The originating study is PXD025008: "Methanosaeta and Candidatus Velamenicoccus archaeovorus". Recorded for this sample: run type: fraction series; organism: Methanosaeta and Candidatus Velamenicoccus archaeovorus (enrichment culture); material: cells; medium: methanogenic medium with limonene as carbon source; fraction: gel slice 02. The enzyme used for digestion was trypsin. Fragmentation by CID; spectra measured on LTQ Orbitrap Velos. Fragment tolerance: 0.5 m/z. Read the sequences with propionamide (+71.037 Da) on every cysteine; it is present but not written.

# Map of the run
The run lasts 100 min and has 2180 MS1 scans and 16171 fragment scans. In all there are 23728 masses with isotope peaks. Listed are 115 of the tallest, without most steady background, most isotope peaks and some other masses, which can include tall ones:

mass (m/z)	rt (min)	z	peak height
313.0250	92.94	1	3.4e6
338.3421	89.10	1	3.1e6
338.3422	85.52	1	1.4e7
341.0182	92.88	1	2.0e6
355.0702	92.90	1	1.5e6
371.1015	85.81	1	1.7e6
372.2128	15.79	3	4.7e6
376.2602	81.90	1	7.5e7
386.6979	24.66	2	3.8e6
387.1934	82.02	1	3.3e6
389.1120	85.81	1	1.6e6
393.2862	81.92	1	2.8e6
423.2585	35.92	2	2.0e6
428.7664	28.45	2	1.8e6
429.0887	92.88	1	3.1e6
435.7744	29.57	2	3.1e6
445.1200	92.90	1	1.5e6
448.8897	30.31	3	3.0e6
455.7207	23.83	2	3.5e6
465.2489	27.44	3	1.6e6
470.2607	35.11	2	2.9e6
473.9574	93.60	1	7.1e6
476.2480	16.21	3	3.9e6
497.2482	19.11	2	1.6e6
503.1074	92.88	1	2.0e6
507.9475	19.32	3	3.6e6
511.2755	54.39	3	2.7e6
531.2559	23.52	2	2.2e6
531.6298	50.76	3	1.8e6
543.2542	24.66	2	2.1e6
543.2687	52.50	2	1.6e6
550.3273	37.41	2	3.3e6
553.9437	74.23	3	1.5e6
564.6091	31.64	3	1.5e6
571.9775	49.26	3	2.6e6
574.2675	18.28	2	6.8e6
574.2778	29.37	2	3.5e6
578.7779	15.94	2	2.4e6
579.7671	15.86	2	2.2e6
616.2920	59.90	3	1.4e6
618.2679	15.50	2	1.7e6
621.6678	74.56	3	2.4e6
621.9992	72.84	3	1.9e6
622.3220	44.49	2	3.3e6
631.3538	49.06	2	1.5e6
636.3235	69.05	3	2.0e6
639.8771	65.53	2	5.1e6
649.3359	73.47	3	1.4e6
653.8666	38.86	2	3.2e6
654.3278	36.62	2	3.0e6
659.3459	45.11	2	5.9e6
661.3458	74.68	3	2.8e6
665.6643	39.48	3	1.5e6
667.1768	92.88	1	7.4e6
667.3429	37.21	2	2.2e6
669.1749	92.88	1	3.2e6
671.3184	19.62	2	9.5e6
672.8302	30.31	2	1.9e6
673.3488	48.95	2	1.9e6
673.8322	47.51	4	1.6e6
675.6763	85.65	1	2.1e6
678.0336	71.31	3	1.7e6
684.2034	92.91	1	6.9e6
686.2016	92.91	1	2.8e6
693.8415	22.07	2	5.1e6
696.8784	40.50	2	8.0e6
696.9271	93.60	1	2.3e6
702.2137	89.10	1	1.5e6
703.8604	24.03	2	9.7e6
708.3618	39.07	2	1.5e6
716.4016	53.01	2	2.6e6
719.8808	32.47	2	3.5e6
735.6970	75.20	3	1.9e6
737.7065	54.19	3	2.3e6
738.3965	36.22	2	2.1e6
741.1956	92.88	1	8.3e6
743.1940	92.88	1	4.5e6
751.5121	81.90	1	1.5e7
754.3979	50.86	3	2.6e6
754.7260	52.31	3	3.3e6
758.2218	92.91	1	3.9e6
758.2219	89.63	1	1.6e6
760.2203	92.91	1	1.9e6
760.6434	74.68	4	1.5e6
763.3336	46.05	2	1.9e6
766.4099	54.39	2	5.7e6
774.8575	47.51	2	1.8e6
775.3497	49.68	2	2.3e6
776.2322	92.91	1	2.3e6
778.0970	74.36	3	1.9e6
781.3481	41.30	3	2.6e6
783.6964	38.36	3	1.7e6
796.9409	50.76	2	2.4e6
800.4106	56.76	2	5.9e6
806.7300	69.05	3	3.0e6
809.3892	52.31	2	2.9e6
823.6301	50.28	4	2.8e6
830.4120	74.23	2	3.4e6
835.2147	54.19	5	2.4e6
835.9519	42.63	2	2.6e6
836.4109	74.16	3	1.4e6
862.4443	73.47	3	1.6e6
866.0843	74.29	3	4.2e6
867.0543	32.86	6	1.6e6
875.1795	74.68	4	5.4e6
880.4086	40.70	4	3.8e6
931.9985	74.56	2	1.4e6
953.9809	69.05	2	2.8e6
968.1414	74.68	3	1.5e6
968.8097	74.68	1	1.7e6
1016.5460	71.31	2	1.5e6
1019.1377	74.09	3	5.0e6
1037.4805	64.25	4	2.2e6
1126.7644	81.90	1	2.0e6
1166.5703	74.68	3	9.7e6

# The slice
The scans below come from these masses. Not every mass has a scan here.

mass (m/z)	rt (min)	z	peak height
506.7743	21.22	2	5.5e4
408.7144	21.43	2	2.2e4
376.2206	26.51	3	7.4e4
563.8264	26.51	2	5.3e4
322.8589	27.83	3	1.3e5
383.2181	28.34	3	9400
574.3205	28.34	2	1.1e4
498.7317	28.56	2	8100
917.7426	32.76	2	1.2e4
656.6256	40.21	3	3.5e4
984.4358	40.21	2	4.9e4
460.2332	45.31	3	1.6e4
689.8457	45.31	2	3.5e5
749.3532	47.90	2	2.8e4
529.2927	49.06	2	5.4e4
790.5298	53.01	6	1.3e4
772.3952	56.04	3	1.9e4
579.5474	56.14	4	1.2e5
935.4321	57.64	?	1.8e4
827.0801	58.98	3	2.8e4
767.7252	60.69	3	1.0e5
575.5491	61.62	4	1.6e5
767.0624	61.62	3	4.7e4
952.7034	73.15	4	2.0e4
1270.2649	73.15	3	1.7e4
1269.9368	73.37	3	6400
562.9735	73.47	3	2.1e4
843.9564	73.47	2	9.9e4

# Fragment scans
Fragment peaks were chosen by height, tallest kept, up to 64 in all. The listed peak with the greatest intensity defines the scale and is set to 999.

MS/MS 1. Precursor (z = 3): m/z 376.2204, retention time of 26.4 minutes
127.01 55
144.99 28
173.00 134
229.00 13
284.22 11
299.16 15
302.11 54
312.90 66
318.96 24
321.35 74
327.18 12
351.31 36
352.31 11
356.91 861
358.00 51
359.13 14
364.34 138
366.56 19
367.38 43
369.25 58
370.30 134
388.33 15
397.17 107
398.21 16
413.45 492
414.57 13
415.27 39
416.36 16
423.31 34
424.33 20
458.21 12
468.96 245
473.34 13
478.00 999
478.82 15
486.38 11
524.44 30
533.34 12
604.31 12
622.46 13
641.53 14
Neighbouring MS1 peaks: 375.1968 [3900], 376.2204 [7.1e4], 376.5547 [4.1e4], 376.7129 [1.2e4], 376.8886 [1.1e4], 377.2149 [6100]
Matched peaks: 356.91 (y7²⁺); 413.45 (y8²⁺); 478.00 (y9²⁺); 318.96 (y9³⁺); 173.00 (b2); 302.11 (b3); 415.27 (b4); 468.96 (y9-H2O²⁺); 397.17 (b4-H2O); 144.99 (a2); 398.21 (b4-H2O M+1)
Proposed sequence: GDELAPGVLKK
Est. probability: 99%

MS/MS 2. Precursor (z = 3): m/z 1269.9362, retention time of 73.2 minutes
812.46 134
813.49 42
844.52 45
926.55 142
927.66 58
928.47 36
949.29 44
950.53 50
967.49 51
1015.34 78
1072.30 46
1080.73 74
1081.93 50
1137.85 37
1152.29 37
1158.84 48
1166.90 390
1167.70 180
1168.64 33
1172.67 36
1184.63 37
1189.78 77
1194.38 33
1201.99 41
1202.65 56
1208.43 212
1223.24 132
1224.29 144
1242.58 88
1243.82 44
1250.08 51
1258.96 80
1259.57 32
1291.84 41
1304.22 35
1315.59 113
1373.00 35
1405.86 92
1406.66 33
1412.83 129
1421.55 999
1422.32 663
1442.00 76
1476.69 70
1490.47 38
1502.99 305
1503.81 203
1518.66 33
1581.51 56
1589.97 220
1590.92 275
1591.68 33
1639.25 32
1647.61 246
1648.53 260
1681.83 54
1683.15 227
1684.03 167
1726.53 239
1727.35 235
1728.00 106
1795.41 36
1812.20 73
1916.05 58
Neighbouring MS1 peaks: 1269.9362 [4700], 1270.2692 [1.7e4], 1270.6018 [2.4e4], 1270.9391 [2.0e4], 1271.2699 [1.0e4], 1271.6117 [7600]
Matched peaks: 812.46 (y8); 926.55 (y9); 1242.58 (y12); 1405.86 (y13); 1518.66 (y14); 1681.83 (y15); 1080.73 (y19²⁺); 1166.90 (y21²⁺); 1223.24 (y22²⁺); 1258.96 (y23²⁺); 1315.59 (y24²⁺); 1421.55 (y26²⁺); 1502.99 (y27²⁺); 1589.97 (y28²⁺); 1647.61 (y29²⁺); 1683.15 (y30²⁺); 1726.53 (y31²⁺); 967.49 (b9); 1476.69 (b14); 813.49 (y8 M+1); 927.66 (y9 M+1); 1406.66 (y13 M+1)
Proposed sequence: SVGLSADCYPDIAIGDMPHLYIYNSDNPPEGTIAK
Est. probability: 99%

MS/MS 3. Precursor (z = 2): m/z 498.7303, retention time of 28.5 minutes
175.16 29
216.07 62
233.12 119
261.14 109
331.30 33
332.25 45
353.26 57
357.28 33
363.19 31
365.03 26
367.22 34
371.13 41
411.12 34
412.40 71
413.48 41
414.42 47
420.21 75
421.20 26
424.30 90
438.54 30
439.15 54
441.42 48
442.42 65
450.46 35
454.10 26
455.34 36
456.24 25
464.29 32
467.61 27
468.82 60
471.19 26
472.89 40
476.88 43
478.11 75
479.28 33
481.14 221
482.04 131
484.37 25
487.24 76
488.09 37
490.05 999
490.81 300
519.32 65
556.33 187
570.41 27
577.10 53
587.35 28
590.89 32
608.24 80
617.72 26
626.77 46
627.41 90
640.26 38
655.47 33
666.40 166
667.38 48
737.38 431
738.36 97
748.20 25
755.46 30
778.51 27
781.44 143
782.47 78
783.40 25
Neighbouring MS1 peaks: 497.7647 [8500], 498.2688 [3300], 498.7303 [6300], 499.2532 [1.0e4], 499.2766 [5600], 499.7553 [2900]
Matched peaks: 175.16 (y1); 420.21 (y3); 519.32 (y4); 666.40 (y5); 781.44 (y6); 216.07 (b2); 490.05 (p-H2O²⁺); 421.20 (y3 M+1); 667.38 (y5 M+1); 782.47 (y6 M+1)
Proposed sequence: NTDFVMNR
Est. probability: 98%

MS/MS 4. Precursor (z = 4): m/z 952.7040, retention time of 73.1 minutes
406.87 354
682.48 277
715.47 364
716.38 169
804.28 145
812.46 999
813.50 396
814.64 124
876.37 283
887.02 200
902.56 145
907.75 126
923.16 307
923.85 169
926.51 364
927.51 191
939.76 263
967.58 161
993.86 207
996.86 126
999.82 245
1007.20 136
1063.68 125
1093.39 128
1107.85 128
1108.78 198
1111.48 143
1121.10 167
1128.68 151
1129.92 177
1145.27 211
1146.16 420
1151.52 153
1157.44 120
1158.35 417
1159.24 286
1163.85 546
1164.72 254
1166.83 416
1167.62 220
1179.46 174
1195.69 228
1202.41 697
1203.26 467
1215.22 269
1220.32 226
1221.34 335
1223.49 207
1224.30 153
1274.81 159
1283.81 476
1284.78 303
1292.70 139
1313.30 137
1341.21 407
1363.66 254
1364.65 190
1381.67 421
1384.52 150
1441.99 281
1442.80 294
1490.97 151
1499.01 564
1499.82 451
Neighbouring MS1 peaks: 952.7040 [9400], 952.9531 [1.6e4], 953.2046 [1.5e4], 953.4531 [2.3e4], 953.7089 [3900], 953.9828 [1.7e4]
Same neutral mass as scan 2, at another charge and at about the same time. The peaks in common include scan 2's b9, y8, y9, y21²⁺ and y22²⁺.
Matched peaks: 715.47 (y7); 812.46 (y8); 406.87 (y8²⁺); 926.51 (y9); 1128.68 (y11); 1166.83 (y21²⁺); 1223.49 (y22²⁺); 804.28 (b8); 967.58 (b9); 1179.46 (b11); 1292.70 (b12); 1363.66 (b13); 1202.41 (b22²⁺); 1283.81 (b23²⁺); 1384.52 (b25²⁺); 1441.99 (b26²⁺); 1499.01 (b27²⁺); 1111.48 (y11-NH3); 1151.52 (y31³⁺ or a11); 716.38 (y7 M+1); 813.50 (y8 M+1); 927.51 (y9 M+1); 1364.65 (b13 M+1)
Proposed sequence: SVGLSADCYPDIAIGDMPHLYIYNSDNPPEGTIAK
Est. probability: 99%

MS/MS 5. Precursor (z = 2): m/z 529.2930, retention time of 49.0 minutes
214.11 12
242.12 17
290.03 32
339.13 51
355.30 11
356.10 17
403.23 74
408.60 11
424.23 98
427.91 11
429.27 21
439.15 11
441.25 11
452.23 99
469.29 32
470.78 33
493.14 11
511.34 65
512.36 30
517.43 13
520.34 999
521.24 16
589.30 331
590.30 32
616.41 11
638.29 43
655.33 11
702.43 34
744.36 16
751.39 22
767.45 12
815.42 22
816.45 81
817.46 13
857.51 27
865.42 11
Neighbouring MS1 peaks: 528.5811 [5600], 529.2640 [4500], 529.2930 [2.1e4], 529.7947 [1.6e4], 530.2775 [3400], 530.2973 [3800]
Matched peaks: 290.03 (y2); 403.23 (y3); 589.30 (y4); 702.43 (y5); 816.45 (y6); 469.29 (b4); 655.33 (b5); 339.13 (b3-NH3); 452.23 (b4-NH3); 638.29 (b5-NH3); 751.39 (b6-NH3); 520.34 (p-H2O²⁺); 590.30 (y4 M+1); 817.46 (y6 M+1)
Proposed sequence: QINIWIDR
Est. probability: 99%

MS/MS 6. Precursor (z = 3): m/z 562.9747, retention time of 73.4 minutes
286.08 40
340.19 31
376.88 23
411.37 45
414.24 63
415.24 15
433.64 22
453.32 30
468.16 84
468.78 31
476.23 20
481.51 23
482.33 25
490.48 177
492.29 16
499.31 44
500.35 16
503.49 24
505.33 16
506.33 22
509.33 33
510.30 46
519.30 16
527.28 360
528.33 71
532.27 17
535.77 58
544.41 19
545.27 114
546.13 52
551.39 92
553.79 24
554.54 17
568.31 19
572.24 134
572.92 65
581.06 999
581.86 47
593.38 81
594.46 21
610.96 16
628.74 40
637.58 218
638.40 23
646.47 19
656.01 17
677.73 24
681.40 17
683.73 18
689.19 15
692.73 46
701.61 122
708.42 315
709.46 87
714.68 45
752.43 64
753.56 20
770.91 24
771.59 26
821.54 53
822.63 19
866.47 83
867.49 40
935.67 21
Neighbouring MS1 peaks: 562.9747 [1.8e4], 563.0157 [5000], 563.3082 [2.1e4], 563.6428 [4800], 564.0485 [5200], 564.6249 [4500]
Matched peaks: 506.33 (y4); 593.38 (y5); 708.42 (y6); 821.54 (y7); 935.67 (y8); 468.16 (y8²⁺); 581.06 (y11²⁺); 637.58 (y12²⁺); 701.61 (y13²⁺); 286.08 (b3); 414.24 (b4); 527.28 (b5); 752.43 (b8); 376.88 (b8²⁺); 866.47 (b9); 490.48 (b10²⁺); 770.91 (b15²⁺); 509.33 (b5-H2O); 510.30 (b5-NH3); 572.24 (y11-NH3²⁺ or y11-H2O²⁺); 415.24 (b4 M+1); 528.33 (b5 M+1); 594.46 (y5 M+1); 709.46 (y6 M+1); 753.56 (b8 M+1); 822.63 (y7 M+1); 867.49 (b9 M+1)
Proposed sequence: DGLQIPGANLDSFVIK
Est. probability: 99%

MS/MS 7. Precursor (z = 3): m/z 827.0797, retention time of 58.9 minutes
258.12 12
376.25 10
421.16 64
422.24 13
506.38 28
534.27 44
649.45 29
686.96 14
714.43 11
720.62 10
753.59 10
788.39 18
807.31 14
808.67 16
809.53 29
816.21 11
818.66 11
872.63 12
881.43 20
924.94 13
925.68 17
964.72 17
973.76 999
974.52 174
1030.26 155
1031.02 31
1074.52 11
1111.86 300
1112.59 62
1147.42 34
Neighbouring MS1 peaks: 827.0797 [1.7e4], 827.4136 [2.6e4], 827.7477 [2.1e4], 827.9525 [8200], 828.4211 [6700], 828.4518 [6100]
Matched peaks: 714.43 (y6); 881.43 (y17²⁺); 973.76 (y19²⁺); 649.45 (y19³⁺); 1030.26 (y20²⁺); 1111.86 (y21²⁺); 1147.42 (y22²⁺); 421.16 (b3); 534.27 (b4); 422.24 (b3 M+1)
Proposed sequence: WAYLPSGEGVYVGLDTGADRPQK
Est. probability: 90%

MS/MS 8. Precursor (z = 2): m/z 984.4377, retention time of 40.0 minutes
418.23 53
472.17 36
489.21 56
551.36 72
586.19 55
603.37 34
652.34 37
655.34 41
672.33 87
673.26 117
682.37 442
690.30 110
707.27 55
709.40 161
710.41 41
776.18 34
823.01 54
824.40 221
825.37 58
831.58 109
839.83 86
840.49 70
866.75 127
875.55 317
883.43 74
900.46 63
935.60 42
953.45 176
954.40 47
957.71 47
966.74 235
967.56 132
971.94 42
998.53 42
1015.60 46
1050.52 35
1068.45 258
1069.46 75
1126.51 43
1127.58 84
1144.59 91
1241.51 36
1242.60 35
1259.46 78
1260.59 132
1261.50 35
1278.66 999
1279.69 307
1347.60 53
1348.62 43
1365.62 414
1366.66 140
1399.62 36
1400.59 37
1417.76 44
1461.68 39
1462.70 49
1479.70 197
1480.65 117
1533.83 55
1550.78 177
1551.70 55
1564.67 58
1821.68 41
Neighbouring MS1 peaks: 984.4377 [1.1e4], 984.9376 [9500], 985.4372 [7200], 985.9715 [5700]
Matched peaks: 551.36 (y4); 652.34 (y5); 709.40 (y6); 824.40 (y7); 953.45 (y8); 1068.45 (y9); 1278.66 (y11); 1365.62 (y12); 1479.70 (y13); 1550.78 (y14); 839.83 (y15²⁺); 875.55 (y16²⁺); 418.23 (b4); 489.21 (b5); 603.37 (b6); 690.30 (b7); 900.46 (b9); 1015.60 (b10); 1144.59 (b11); 1259.46 (b12); 1417.76 (b14); 1564.67 (b15); 1821.68 (b17); 1050.52 (y9-H2O); 1260.59 (y11-H2O); 1347.60 (y12-H2O); 1461.68 (y13-H2O); 1462.70 (y13-NH3); 472.17 (b5-NH3); 586.19 (b6-NH3); 672.33 (b7-H2O); 673.26 (b7-NH3); 883.43 (b9-NH3); 998.53 (b10-NH3); 1126.51 (b11-H2O); 1127.58 (b11-NH3); 1241.51 (b12-H2O); 1399.62 (b14-H2O); 1400.59 (b14-NH3); 710.41 (y6 M+1); 825.37 (y7 M+1); 954.40 (y8 M+1); 1069.46 (y9 M+1); 1279.69 (y11 M+1); 1366.66 (y12 M+1); 1480.65 (y13 M+1); 1551.70 (y14 M+1)
Proposed sequence: SMAQANSPLDEDGTFQEK
Est. probability: 99%

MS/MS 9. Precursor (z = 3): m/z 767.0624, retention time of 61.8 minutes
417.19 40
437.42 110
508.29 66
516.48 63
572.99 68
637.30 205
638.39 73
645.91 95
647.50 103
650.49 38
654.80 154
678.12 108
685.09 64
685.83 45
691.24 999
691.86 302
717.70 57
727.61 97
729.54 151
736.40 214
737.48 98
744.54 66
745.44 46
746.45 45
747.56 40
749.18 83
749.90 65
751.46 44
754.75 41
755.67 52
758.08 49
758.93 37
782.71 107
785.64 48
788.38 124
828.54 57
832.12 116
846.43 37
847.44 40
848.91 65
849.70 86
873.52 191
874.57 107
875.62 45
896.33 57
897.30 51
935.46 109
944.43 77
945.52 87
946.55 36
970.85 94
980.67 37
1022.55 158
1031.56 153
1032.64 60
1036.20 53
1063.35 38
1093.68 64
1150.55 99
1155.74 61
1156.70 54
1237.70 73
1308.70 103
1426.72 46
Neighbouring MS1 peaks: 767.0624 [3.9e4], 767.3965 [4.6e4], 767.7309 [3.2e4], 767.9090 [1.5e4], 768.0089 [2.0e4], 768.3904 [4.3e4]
Matched peaks: 508.29 (y4); 637.30 (y5); 736.40 (y6); 873.52 (y7); 437.42 (y7²⁺); 944.43 (y8); 1031.56 (y9); 572.99 (y10²⁺); 678.12 (y12²⁺); 727.61 (y13²⁺); 848.91 (y15²⁺); 970.85 (y18²⁺); 647.50 (y18³⁺); 1036.20 (y19²⁺); 691.24 (y19³⁺); 1093.68 (y20²⁺); 729.54 (y20³⁺); 417.19 (b4); 846.43 (b8); 945.52 (b9); 1155.74 (b11); 1426.72 (b14); 782.71 (b15²⁺); 832.12 (b16²⁺); 638.39 (y5 M+1); 737.48 (y6 M+1); 874.57 (y7 M+1); 946.55 (b9 M+1); 1032.64 (y9 M+1); 1156.70 (b11 M+1)
Proposed sequence: IDMGGEKDVPLISAHVESVFR
Est. probability: 99%

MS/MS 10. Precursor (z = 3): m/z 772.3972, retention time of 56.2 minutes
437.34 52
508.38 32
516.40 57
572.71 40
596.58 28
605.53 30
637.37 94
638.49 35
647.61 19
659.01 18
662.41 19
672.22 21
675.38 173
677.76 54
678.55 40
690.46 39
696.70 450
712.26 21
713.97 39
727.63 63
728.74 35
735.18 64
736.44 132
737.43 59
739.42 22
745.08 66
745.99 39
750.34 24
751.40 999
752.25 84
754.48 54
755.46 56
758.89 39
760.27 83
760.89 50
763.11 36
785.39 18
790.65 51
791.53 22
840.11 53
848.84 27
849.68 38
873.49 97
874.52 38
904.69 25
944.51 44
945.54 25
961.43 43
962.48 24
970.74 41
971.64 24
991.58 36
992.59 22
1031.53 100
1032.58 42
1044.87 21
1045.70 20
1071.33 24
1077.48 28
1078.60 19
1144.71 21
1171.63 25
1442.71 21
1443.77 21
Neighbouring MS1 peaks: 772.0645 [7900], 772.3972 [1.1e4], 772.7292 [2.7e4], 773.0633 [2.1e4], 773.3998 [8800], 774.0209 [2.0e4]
Relative to scan 9, the neutral mass is about 16.00 Da heavier. The peaks in common include scan 9's y4, y5, y6, y7, y8, y9, y13²⁺ and y18²⁺. Moved by the same mass, divided by the ion's charge: that scan's b9 to 961.43, b11 to 1171.63, b14 to 1442.71, y19³⁺ to 696.70.
Matched peaks: 508.38 (y4); 637.37 (y5); 736.44 (y6); 873.49 (y7); 944.51 (y8); 1031.53 (y9); 1144.71 (y10); 727.63 (y13²⁺); 970.74 (y18²⁺); 696.70 (y19³⁺); 961.43 (b9); 1171.63 (b11); 1442.71 (b14); 638.49 (y5 M+1); 737.43 (y6 M+1); 874.52 (y7 M+1); 945.54 (y8 M+1); 962.48 (b9 M+1); 1032.58 (y9 M+1); 1443.77 (b14 M+1)
Proposed sequence: IDM[Oxidation]GGEKDVPLISAHVESVFR
Est. probability: 99%

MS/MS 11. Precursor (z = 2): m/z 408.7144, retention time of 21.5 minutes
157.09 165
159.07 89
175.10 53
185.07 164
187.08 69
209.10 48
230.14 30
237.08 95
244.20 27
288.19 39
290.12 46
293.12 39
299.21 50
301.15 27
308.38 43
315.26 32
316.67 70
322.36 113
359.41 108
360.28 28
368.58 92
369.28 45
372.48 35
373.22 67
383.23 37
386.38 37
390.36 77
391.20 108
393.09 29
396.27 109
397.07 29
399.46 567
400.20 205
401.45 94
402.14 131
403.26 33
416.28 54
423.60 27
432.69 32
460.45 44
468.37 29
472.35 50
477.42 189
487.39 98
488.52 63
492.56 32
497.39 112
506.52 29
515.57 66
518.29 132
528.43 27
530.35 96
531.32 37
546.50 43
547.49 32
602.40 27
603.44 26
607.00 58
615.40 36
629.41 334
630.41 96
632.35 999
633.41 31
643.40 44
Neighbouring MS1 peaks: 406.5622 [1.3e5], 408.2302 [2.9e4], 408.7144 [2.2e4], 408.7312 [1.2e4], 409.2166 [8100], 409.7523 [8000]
Matched peaks: 175.10 (y1); 290.12 (y2); 518.29 (y4); 632.35 (y5); 185.07 (b2); 299.21 (b3); 396.27 (b4-H2O); 157.09 (a2 or y1-H2O); 399.46 (p-H2O²⁺); 633.41 (y5 M+1)
Proposed sequence: ALNDLDR
Est. probability: 99%

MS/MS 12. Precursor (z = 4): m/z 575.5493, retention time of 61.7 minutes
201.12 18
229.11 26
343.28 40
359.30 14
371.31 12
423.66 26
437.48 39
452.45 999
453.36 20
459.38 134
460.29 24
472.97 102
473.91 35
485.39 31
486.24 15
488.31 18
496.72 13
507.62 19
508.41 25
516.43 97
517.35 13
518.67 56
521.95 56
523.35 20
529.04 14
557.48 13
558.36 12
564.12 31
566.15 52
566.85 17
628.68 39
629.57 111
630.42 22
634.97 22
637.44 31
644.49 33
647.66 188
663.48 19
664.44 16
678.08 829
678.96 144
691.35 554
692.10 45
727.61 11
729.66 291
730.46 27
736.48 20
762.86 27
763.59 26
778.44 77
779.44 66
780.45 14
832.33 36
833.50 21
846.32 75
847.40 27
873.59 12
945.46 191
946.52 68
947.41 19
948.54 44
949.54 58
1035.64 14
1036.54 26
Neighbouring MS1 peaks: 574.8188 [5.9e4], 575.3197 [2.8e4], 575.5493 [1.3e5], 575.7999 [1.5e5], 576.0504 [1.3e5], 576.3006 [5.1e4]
The same neutral mass as scan 9, in a different charge state and at about the same time. Recurring here: that scan's b8, b9, y4, y5, y12²⁺, y18³⁺, y19³⁺ and y20³⁺.
Matched peaks: 508.41 (y4); 637.44 (y5); 472.97 (y8²⁺); 516.43 (y9²⁺); 629.57 (y11²⁺); 678.08 (y12²⁺); 452.45 (y12³⁺); 647.66 (y18³⁺); 691.35 (y19³⁺); 729.66 (y20³⁺); 229.11 (b2); 846.32 (b8); 945.46 (b9); 634.97 (b12²⁺); 847.40 (b8 M+1); 946.52 (b9 M+1)
Proposed sequence: IDMGGEKDVPLISAHVESVFR
Est. probability: 99%

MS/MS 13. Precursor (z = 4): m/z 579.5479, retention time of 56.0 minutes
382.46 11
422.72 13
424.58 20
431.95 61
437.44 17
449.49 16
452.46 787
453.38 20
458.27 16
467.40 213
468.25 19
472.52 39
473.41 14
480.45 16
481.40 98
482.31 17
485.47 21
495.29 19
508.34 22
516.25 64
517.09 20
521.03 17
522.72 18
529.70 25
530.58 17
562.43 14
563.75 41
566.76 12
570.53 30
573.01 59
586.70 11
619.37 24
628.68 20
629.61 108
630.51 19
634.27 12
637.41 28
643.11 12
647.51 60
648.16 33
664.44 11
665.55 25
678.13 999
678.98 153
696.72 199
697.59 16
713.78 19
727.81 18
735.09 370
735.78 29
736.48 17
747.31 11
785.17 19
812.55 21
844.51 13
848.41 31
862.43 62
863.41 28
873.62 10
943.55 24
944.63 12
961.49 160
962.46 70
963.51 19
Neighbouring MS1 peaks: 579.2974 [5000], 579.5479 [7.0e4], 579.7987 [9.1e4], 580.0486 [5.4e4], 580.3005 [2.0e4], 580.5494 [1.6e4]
The same neutral mass as scan 10, in a different charge state and at about the same time. Recurring here: scan 10's b9, y4, y5 and y19³⁺.
Matched peaks: 508.34 (y4); 637.41 (y5); 573.01 (y10²⁺); 629.61 (y11²⁺); 678.13 (y12²⁺); 452.46 (y12³⁺); 696.72 (y19³⁺); 735.09 (y20³⁺); 862.43 (b8); 961.49 (b9); 481.40 (b9²⁺); 529.70 (b10²⁺); 943.55 (b9-H2O); 863.41 (b8 M+1); 962.46 (b9 M+1)
Proposed sequence: IDM[Oxidation]GGEKDVPLISAHVESVFR
Est. probability: 99%

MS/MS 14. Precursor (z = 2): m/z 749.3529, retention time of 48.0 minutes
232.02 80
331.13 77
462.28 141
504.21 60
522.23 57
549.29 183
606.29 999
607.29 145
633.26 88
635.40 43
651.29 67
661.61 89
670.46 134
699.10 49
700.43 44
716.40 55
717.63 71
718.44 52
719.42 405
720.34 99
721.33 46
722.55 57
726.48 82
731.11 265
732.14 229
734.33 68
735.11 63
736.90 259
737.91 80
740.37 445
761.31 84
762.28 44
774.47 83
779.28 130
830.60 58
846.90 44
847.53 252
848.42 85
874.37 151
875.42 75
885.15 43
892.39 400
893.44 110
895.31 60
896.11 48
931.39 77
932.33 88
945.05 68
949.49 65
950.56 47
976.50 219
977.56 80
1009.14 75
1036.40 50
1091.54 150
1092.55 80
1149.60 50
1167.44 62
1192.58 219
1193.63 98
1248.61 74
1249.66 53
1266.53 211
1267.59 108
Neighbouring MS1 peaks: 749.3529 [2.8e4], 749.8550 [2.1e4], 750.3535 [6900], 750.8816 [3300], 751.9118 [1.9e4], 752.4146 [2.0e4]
Matched peaks: 232.02 (y2); 331.13 (y3); 462.28 (y4); 549.29 (y5); 606.29 (y6); 719.42 (y7); 847.53 (y8); 976.50 (y9); 1091.54 (y10); 1192.58 (y11); 670.46 (y12²⁺); 522.23 (b5); 651.29 (b6); 779.28 (b7); 892.39 (b8); 949.49 (b9); 1036.40 (b10); 1167.44 (b11); 1266.53 (b12); 504.21 (b5-H2O); 633.26 (b6-H2O); 761.31 (b7-H2O); 874.37 (b8-H2O); 931.39 (b9-H2O); 932.33 (b9-NH3); 1149.60 (b11-H2O); 1248.61 (b12-H2O); 740.37 (p-H2O²⁺); 607.29 (y6 M+1); 720.34 (y7 M+1); 848.42 (y8 M+1); 893.44 (b8 M+1); 950.56 (b9 M+1); 977.56 (y9 M+1); 1092.55 (y10 M+1); 1193.63 (y11 M+1); 1267.59 (b12 M+1)
Proposed sequence: TGFTDEQIGSMVGR
Est. probability: 99%

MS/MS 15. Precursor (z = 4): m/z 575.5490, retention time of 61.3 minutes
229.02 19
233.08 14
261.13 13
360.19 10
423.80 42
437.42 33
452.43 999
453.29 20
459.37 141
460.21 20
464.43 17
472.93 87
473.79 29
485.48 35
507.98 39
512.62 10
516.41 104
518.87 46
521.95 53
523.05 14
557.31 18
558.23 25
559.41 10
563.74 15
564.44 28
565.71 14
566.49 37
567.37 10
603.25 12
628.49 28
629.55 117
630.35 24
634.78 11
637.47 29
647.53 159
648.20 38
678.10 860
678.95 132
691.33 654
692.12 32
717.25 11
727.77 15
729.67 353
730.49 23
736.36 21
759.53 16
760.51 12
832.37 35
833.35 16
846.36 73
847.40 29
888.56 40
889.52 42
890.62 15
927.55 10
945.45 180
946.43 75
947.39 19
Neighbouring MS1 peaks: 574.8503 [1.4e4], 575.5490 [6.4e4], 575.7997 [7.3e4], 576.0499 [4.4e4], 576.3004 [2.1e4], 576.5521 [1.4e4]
The same precursor as scan 12 and at about the same time. Shared peaks include that scan's y8²⁺, y9²⁺, y11²⁺, y12²⁺, y12³⁺, y18³⁺, y19³⁺ and y20³⁺.
Matched peaks: 637.47 (y5); 736.36 (y6); 437.42 (y7²⁺); 472.93 (y8²⁺); 516.41 (y9²⁺); 629.55 (y11²⁺); 678.10 (y12²⁺); 452.43 (y12³⁺); 647.53 (y18³⁺); 691.33 (y19³⁺); 729.67 (y20³⁺); 846.36 (b8); 423.80 (b8²⁺); 945.45 (b9); 847.40 (b8 M+1); 946.43 (b9 M+1)
Proposed sequence: IDMGGEKDVPLISAHVESVFR
Est. probability: 99%

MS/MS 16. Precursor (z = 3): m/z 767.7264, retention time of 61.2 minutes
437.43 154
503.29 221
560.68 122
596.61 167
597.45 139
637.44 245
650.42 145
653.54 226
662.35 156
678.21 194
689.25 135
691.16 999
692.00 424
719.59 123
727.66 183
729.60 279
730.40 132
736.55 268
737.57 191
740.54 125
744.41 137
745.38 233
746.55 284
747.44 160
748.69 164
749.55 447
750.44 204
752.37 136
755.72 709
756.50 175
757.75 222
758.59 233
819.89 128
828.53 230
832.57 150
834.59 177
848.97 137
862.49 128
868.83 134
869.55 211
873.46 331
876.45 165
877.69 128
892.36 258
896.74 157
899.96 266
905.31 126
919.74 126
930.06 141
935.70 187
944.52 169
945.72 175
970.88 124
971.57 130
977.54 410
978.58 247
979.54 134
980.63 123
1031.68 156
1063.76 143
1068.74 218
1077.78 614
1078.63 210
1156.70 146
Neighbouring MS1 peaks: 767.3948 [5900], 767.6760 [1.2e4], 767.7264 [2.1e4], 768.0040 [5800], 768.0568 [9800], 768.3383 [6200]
Matched peaks: 637.44 (y5); 736.55 (y6); 873.46 (y7); 944.52 (y8); 1031.68 (y9); 678.21 (y12²⁺); 727.66 (y13²⁺); 848.97 (y15²⁺); 970.88 (y18²⁺); 691.16 (y19³⁺); 896.74 (b17²⁺)
Proposed sequence: IDMGGEKDVPLISAHVESVFR selected as M+2
Est. probability: 90%

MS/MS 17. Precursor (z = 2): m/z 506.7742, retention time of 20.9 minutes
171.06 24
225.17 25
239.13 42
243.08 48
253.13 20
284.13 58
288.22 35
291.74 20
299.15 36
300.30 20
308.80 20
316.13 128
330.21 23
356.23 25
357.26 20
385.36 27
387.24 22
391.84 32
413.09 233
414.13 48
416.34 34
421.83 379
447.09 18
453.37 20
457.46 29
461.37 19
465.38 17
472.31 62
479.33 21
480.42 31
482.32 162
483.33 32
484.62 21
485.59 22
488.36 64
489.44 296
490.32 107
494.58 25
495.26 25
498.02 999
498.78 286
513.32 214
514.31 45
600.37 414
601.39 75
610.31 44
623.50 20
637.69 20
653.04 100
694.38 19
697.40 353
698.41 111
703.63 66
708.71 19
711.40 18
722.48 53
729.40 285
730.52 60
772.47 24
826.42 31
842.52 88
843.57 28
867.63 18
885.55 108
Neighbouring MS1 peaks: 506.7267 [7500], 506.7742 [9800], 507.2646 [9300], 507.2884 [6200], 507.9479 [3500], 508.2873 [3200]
Matched peaks: 416.34 (y4); 513.32 (y5); 600.37 (y6); 729.40 (y7); 842.52 (y8); 421.83 (y8²⁺); 171.06 (b2); 694.38 (b7); 495.26 (y5-H2O); 711.40 (y7-H2O); 482.32 (b5-H2O); 385.36 (a4); 472.31 (a5); 413.09 (b4 or y8-H2O²⁺); 498.02 (p-H2O²⁺); 483.33 (b5-H2O M+1); 514.31 (y5 M+1); 601.39 (y6 M+1); 730.52 (y7 M+1); 843.57 (y8 M+1)
Proposed sequence: VAIESPPSGR
Est. probability: 99%

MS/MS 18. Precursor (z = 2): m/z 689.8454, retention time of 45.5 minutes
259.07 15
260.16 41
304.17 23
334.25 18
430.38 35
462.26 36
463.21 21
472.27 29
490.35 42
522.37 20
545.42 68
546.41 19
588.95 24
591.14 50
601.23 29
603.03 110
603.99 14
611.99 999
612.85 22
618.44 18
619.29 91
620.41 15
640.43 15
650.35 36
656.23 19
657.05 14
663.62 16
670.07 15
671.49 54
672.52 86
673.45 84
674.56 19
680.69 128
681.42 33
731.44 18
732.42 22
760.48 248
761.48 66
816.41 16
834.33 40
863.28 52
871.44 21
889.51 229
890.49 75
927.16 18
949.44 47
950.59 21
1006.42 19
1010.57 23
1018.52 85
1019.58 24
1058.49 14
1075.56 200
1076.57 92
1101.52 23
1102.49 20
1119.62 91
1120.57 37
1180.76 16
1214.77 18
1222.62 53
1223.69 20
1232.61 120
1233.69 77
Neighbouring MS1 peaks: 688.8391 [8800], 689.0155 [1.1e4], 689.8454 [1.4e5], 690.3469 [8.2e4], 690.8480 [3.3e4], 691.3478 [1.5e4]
Matched peaks: 260.16 (y2); 430.38 (y4); 545.42 (y5); 673.45 (y6); 760.48 (y7); 889.51 (y8); 1018.52 (y9); 1075.56 (y10); 1222.62 (y11); 611.99 (y11²⁺); 304.17 (b3); 490.35 (b5); 619.29 (b6); 834.33 (b8); 949.44 (b9); 1006.42 (b10); 1119.62 (b11); 1232.61 (b12); 871.44 (y8-H2O); 603.03 (y11-H2O²⁺); 472.27 (b5-H2O); 601.23 (b6-H2O); 816.41 (b8-H2O); 1101.52 (b11-H2O); 462.26 (a5); 680.69 (p-H2O²⁺); 546.41 (y5 M+1); 620.41 (b6 M+1); 674.56 (y6 M+1); 761.48 (y7 M+1); 890.49 (y8 M+1); 950.59 (b9 M+1); 1019.58 (y9 M+1); 1076.57 (y10 M+1); 1120.57 (b11 M+1); 1223.69 (y11 M+1); 1233.69 (b12 M+1)
Proposed sequence: GVFGEESQDGLIK
Est. probability: 99%

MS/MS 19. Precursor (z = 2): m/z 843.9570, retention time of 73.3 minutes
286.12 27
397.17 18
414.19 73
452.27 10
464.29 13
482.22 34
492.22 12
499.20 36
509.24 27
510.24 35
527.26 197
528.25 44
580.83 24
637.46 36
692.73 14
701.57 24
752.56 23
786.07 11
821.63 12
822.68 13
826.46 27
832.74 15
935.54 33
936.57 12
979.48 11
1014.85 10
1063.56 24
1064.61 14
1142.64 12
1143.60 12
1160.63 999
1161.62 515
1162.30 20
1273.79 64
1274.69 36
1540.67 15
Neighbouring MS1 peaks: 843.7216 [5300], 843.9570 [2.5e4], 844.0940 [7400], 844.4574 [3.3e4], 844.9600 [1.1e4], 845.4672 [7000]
The same neutral mass as scan 6, in a different charge state and at about the same time. The peaks in common include that scan's b3, b4, b5, b8, y8, y11²⁺, y12²⁺ and y13²⁺.
Matched peaks: 935.54 (y8); 1063.56 (y10); 1160.63 (y11); 580.83 (y11²⁺); 1273.79 (y12); 637.46 (y12²⁺); 701.57 (y13²⁺); 286.12 (b3); 414.19 (b4); 527.26 (b5); 752.56 (b8); 979.48 (b10); 1142.64 (y11-H2O); 1143.60 (y11-NH3); 397.17 (b4-NH3); 509.24 (b5-H2O); 510.24 (b5-NH3); 499.20 (a5); 528.25 (b5 M+1); 936.57 (y8 M+1); 1064.61 (y10 M+1); 1161.62 (y11 M+1); 1274.69 (y12 M+1)
Proposed sequence: DGLQIPGANLDSFVIK
Est. probability: 99%

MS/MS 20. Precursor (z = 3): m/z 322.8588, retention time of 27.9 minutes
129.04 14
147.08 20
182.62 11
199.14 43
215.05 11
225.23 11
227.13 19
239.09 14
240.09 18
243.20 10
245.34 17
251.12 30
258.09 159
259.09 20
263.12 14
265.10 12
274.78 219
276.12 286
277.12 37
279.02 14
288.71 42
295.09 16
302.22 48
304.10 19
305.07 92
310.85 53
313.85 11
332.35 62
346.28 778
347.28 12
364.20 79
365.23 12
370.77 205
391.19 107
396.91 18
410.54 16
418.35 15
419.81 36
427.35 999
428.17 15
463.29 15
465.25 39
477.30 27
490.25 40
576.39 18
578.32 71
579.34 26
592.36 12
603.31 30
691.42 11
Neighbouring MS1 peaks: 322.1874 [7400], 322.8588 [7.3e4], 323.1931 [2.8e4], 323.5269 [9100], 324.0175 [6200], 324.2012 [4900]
Matched peaks: 147.08 (y1); 276.12 (y2); 391.19 (y3); 490.25 (y4); 603.31 (y5); 302.22 (y5²⁺); 370.77 (y6²⁺); 427.35 (y7²⁺); 364.20 (b3); 477.30 (b4); 288.71 (b5²⁺); 346.28 (b6²⁺); 258.09 (y2-H2O); 199.14 (a2); 365.23 (b3 M+1)
Proposed sequence: LIHLVDEK
Est. probability: 99%

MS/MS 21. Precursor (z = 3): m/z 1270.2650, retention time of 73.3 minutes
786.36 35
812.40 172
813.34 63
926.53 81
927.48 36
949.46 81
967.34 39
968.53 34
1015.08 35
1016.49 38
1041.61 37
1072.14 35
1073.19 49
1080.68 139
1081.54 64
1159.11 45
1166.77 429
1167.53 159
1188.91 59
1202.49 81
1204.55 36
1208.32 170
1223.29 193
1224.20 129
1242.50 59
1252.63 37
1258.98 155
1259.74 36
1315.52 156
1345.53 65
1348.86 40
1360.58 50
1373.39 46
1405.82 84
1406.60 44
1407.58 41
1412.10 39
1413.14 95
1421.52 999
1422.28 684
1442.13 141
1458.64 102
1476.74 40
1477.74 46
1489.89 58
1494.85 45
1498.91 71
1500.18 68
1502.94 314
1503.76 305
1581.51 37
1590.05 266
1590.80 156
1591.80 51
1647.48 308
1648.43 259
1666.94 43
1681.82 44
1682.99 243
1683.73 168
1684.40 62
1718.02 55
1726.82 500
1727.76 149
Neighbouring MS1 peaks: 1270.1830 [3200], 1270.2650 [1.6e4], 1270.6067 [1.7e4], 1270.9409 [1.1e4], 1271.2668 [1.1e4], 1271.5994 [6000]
Matched peaks: none made
Proposed sequence: no confident match

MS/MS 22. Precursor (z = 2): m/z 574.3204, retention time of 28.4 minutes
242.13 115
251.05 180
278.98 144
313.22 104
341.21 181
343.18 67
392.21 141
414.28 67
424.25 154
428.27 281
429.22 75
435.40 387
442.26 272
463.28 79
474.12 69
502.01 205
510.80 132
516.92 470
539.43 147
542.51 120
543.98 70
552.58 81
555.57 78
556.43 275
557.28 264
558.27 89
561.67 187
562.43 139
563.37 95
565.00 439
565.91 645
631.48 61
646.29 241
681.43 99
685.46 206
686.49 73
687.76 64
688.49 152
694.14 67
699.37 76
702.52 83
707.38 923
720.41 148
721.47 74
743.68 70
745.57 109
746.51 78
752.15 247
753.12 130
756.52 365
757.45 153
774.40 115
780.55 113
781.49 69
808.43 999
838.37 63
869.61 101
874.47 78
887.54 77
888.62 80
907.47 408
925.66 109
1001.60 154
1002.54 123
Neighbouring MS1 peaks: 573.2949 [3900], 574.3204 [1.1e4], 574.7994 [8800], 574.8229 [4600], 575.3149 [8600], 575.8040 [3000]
Matched peaks: 428.27 (y4); 685.46 (y6); 343.18 (y6²⁺); 756.52 (y7); 869.61 (y8); 435.40 (y8²⁺); 516.92 (y9²⁺); 392.21 (b3); 463.28 (b4); 720.41 (b6); 888.62 (b8); 1001.60 (b9); 242.13 (y2-H2O); 313.22 (y3-H2O); 251.05 (a2); 565.00 (p-H2O²⁺); 429.22 (y4 M+1); 686.49 (y6 M+1); 721.47 (b6 M+1); 757.45 (y7 M+1); 1002.54 (b9 M+1)
Proposed sequence: DYLAKEPAIK
Est. probability: 99%

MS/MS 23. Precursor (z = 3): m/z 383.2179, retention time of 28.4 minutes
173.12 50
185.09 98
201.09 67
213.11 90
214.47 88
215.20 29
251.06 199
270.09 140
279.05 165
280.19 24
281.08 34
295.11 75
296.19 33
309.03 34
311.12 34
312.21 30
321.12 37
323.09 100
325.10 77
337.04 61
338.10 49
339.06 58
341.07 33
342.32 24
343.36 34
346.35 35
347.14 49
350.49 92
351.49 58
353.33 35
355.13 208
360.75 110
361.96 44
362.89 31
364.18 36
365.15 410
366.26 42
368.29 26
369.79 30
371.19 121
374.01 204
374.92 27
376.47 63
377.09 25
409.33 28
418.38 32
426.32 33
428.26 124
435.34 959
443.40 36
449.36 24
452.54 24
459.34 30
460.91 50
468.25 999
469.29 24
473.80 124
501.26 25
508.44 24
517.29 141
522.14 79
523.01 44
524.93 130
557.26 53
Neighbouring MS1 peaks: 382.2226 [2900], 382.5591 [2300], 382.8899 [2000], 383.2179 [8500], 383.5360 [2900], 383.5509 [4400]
The same neutral mass as scan 22, at another charge and at about the same time. The peaks in common include scan 22's y4, y8²⁺ and y9²⁺.
Matched peaks: 428.26 (y4); 557.26 (y5); 435.34 (y8²⁺); 517.29 (y9²⁺); 279.05 (b2); 360.75 (b6²⁺); 251.06 (a2)
Proposed sequence: DYLAKEPAIK
Est. probability: 90%

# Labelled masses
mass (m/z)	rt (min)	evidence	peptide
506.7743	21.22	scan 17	VAIESPPSGR
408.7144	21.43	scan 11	ALNDLDR
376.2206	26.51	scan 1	GDELAPGVLKK
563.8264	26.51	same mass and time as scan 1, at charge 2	GDELAPGVLKK
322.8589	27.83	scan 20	LIHLVDEK
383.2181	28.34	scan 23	DYLAKEPAIK
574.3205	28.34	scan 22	DYLAKEPAIK
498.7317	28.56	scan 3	NTDFVMNR
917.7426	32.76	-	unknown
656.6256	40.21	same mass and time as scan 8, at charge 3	SMAQANSPLDEDGTFQEK
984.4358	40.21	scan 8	SMAQANSPLDEDGTFQEK
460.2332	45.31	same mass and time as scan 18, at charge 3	GVFGEESQDGLIK
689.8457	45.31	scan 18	GVFGEESQDGLIK
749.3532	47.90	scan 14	TGFTDEQIGSMVGR
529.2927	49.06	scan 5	QINIWIDR
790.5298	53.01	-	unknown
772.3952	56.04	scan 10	IDM[Oxidation]GGEKDVPLISAHVESVFR
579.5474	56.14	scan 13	IDM[Oxidation]GGEKDVPLISAHVESVFR
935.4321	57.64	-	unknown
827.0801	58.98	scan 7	WAYLPSGEGVYVGLDTGADRPQK
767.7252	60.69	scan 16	IDMGGEKDVPLISAHVESVFR selected as M+2
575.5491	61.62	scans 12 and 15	IDMGGEKDVPLISAHVESVFR
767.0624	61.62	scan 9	IDMGGEKDVPLISAHVESVFR
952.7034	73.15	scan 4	SVGLSADCYPDIAIGDMPHLYIYNSDNPPEGTIAK
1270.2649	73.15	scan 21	unknown
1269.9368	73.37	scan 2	SVGLSADCYPDIAIGDMPHLYIYNSDNPPEGTIAK
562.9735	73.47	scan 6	DGLQIPGANLDSFVIK
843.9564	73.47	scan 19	DGLQIPGANLDSFVIK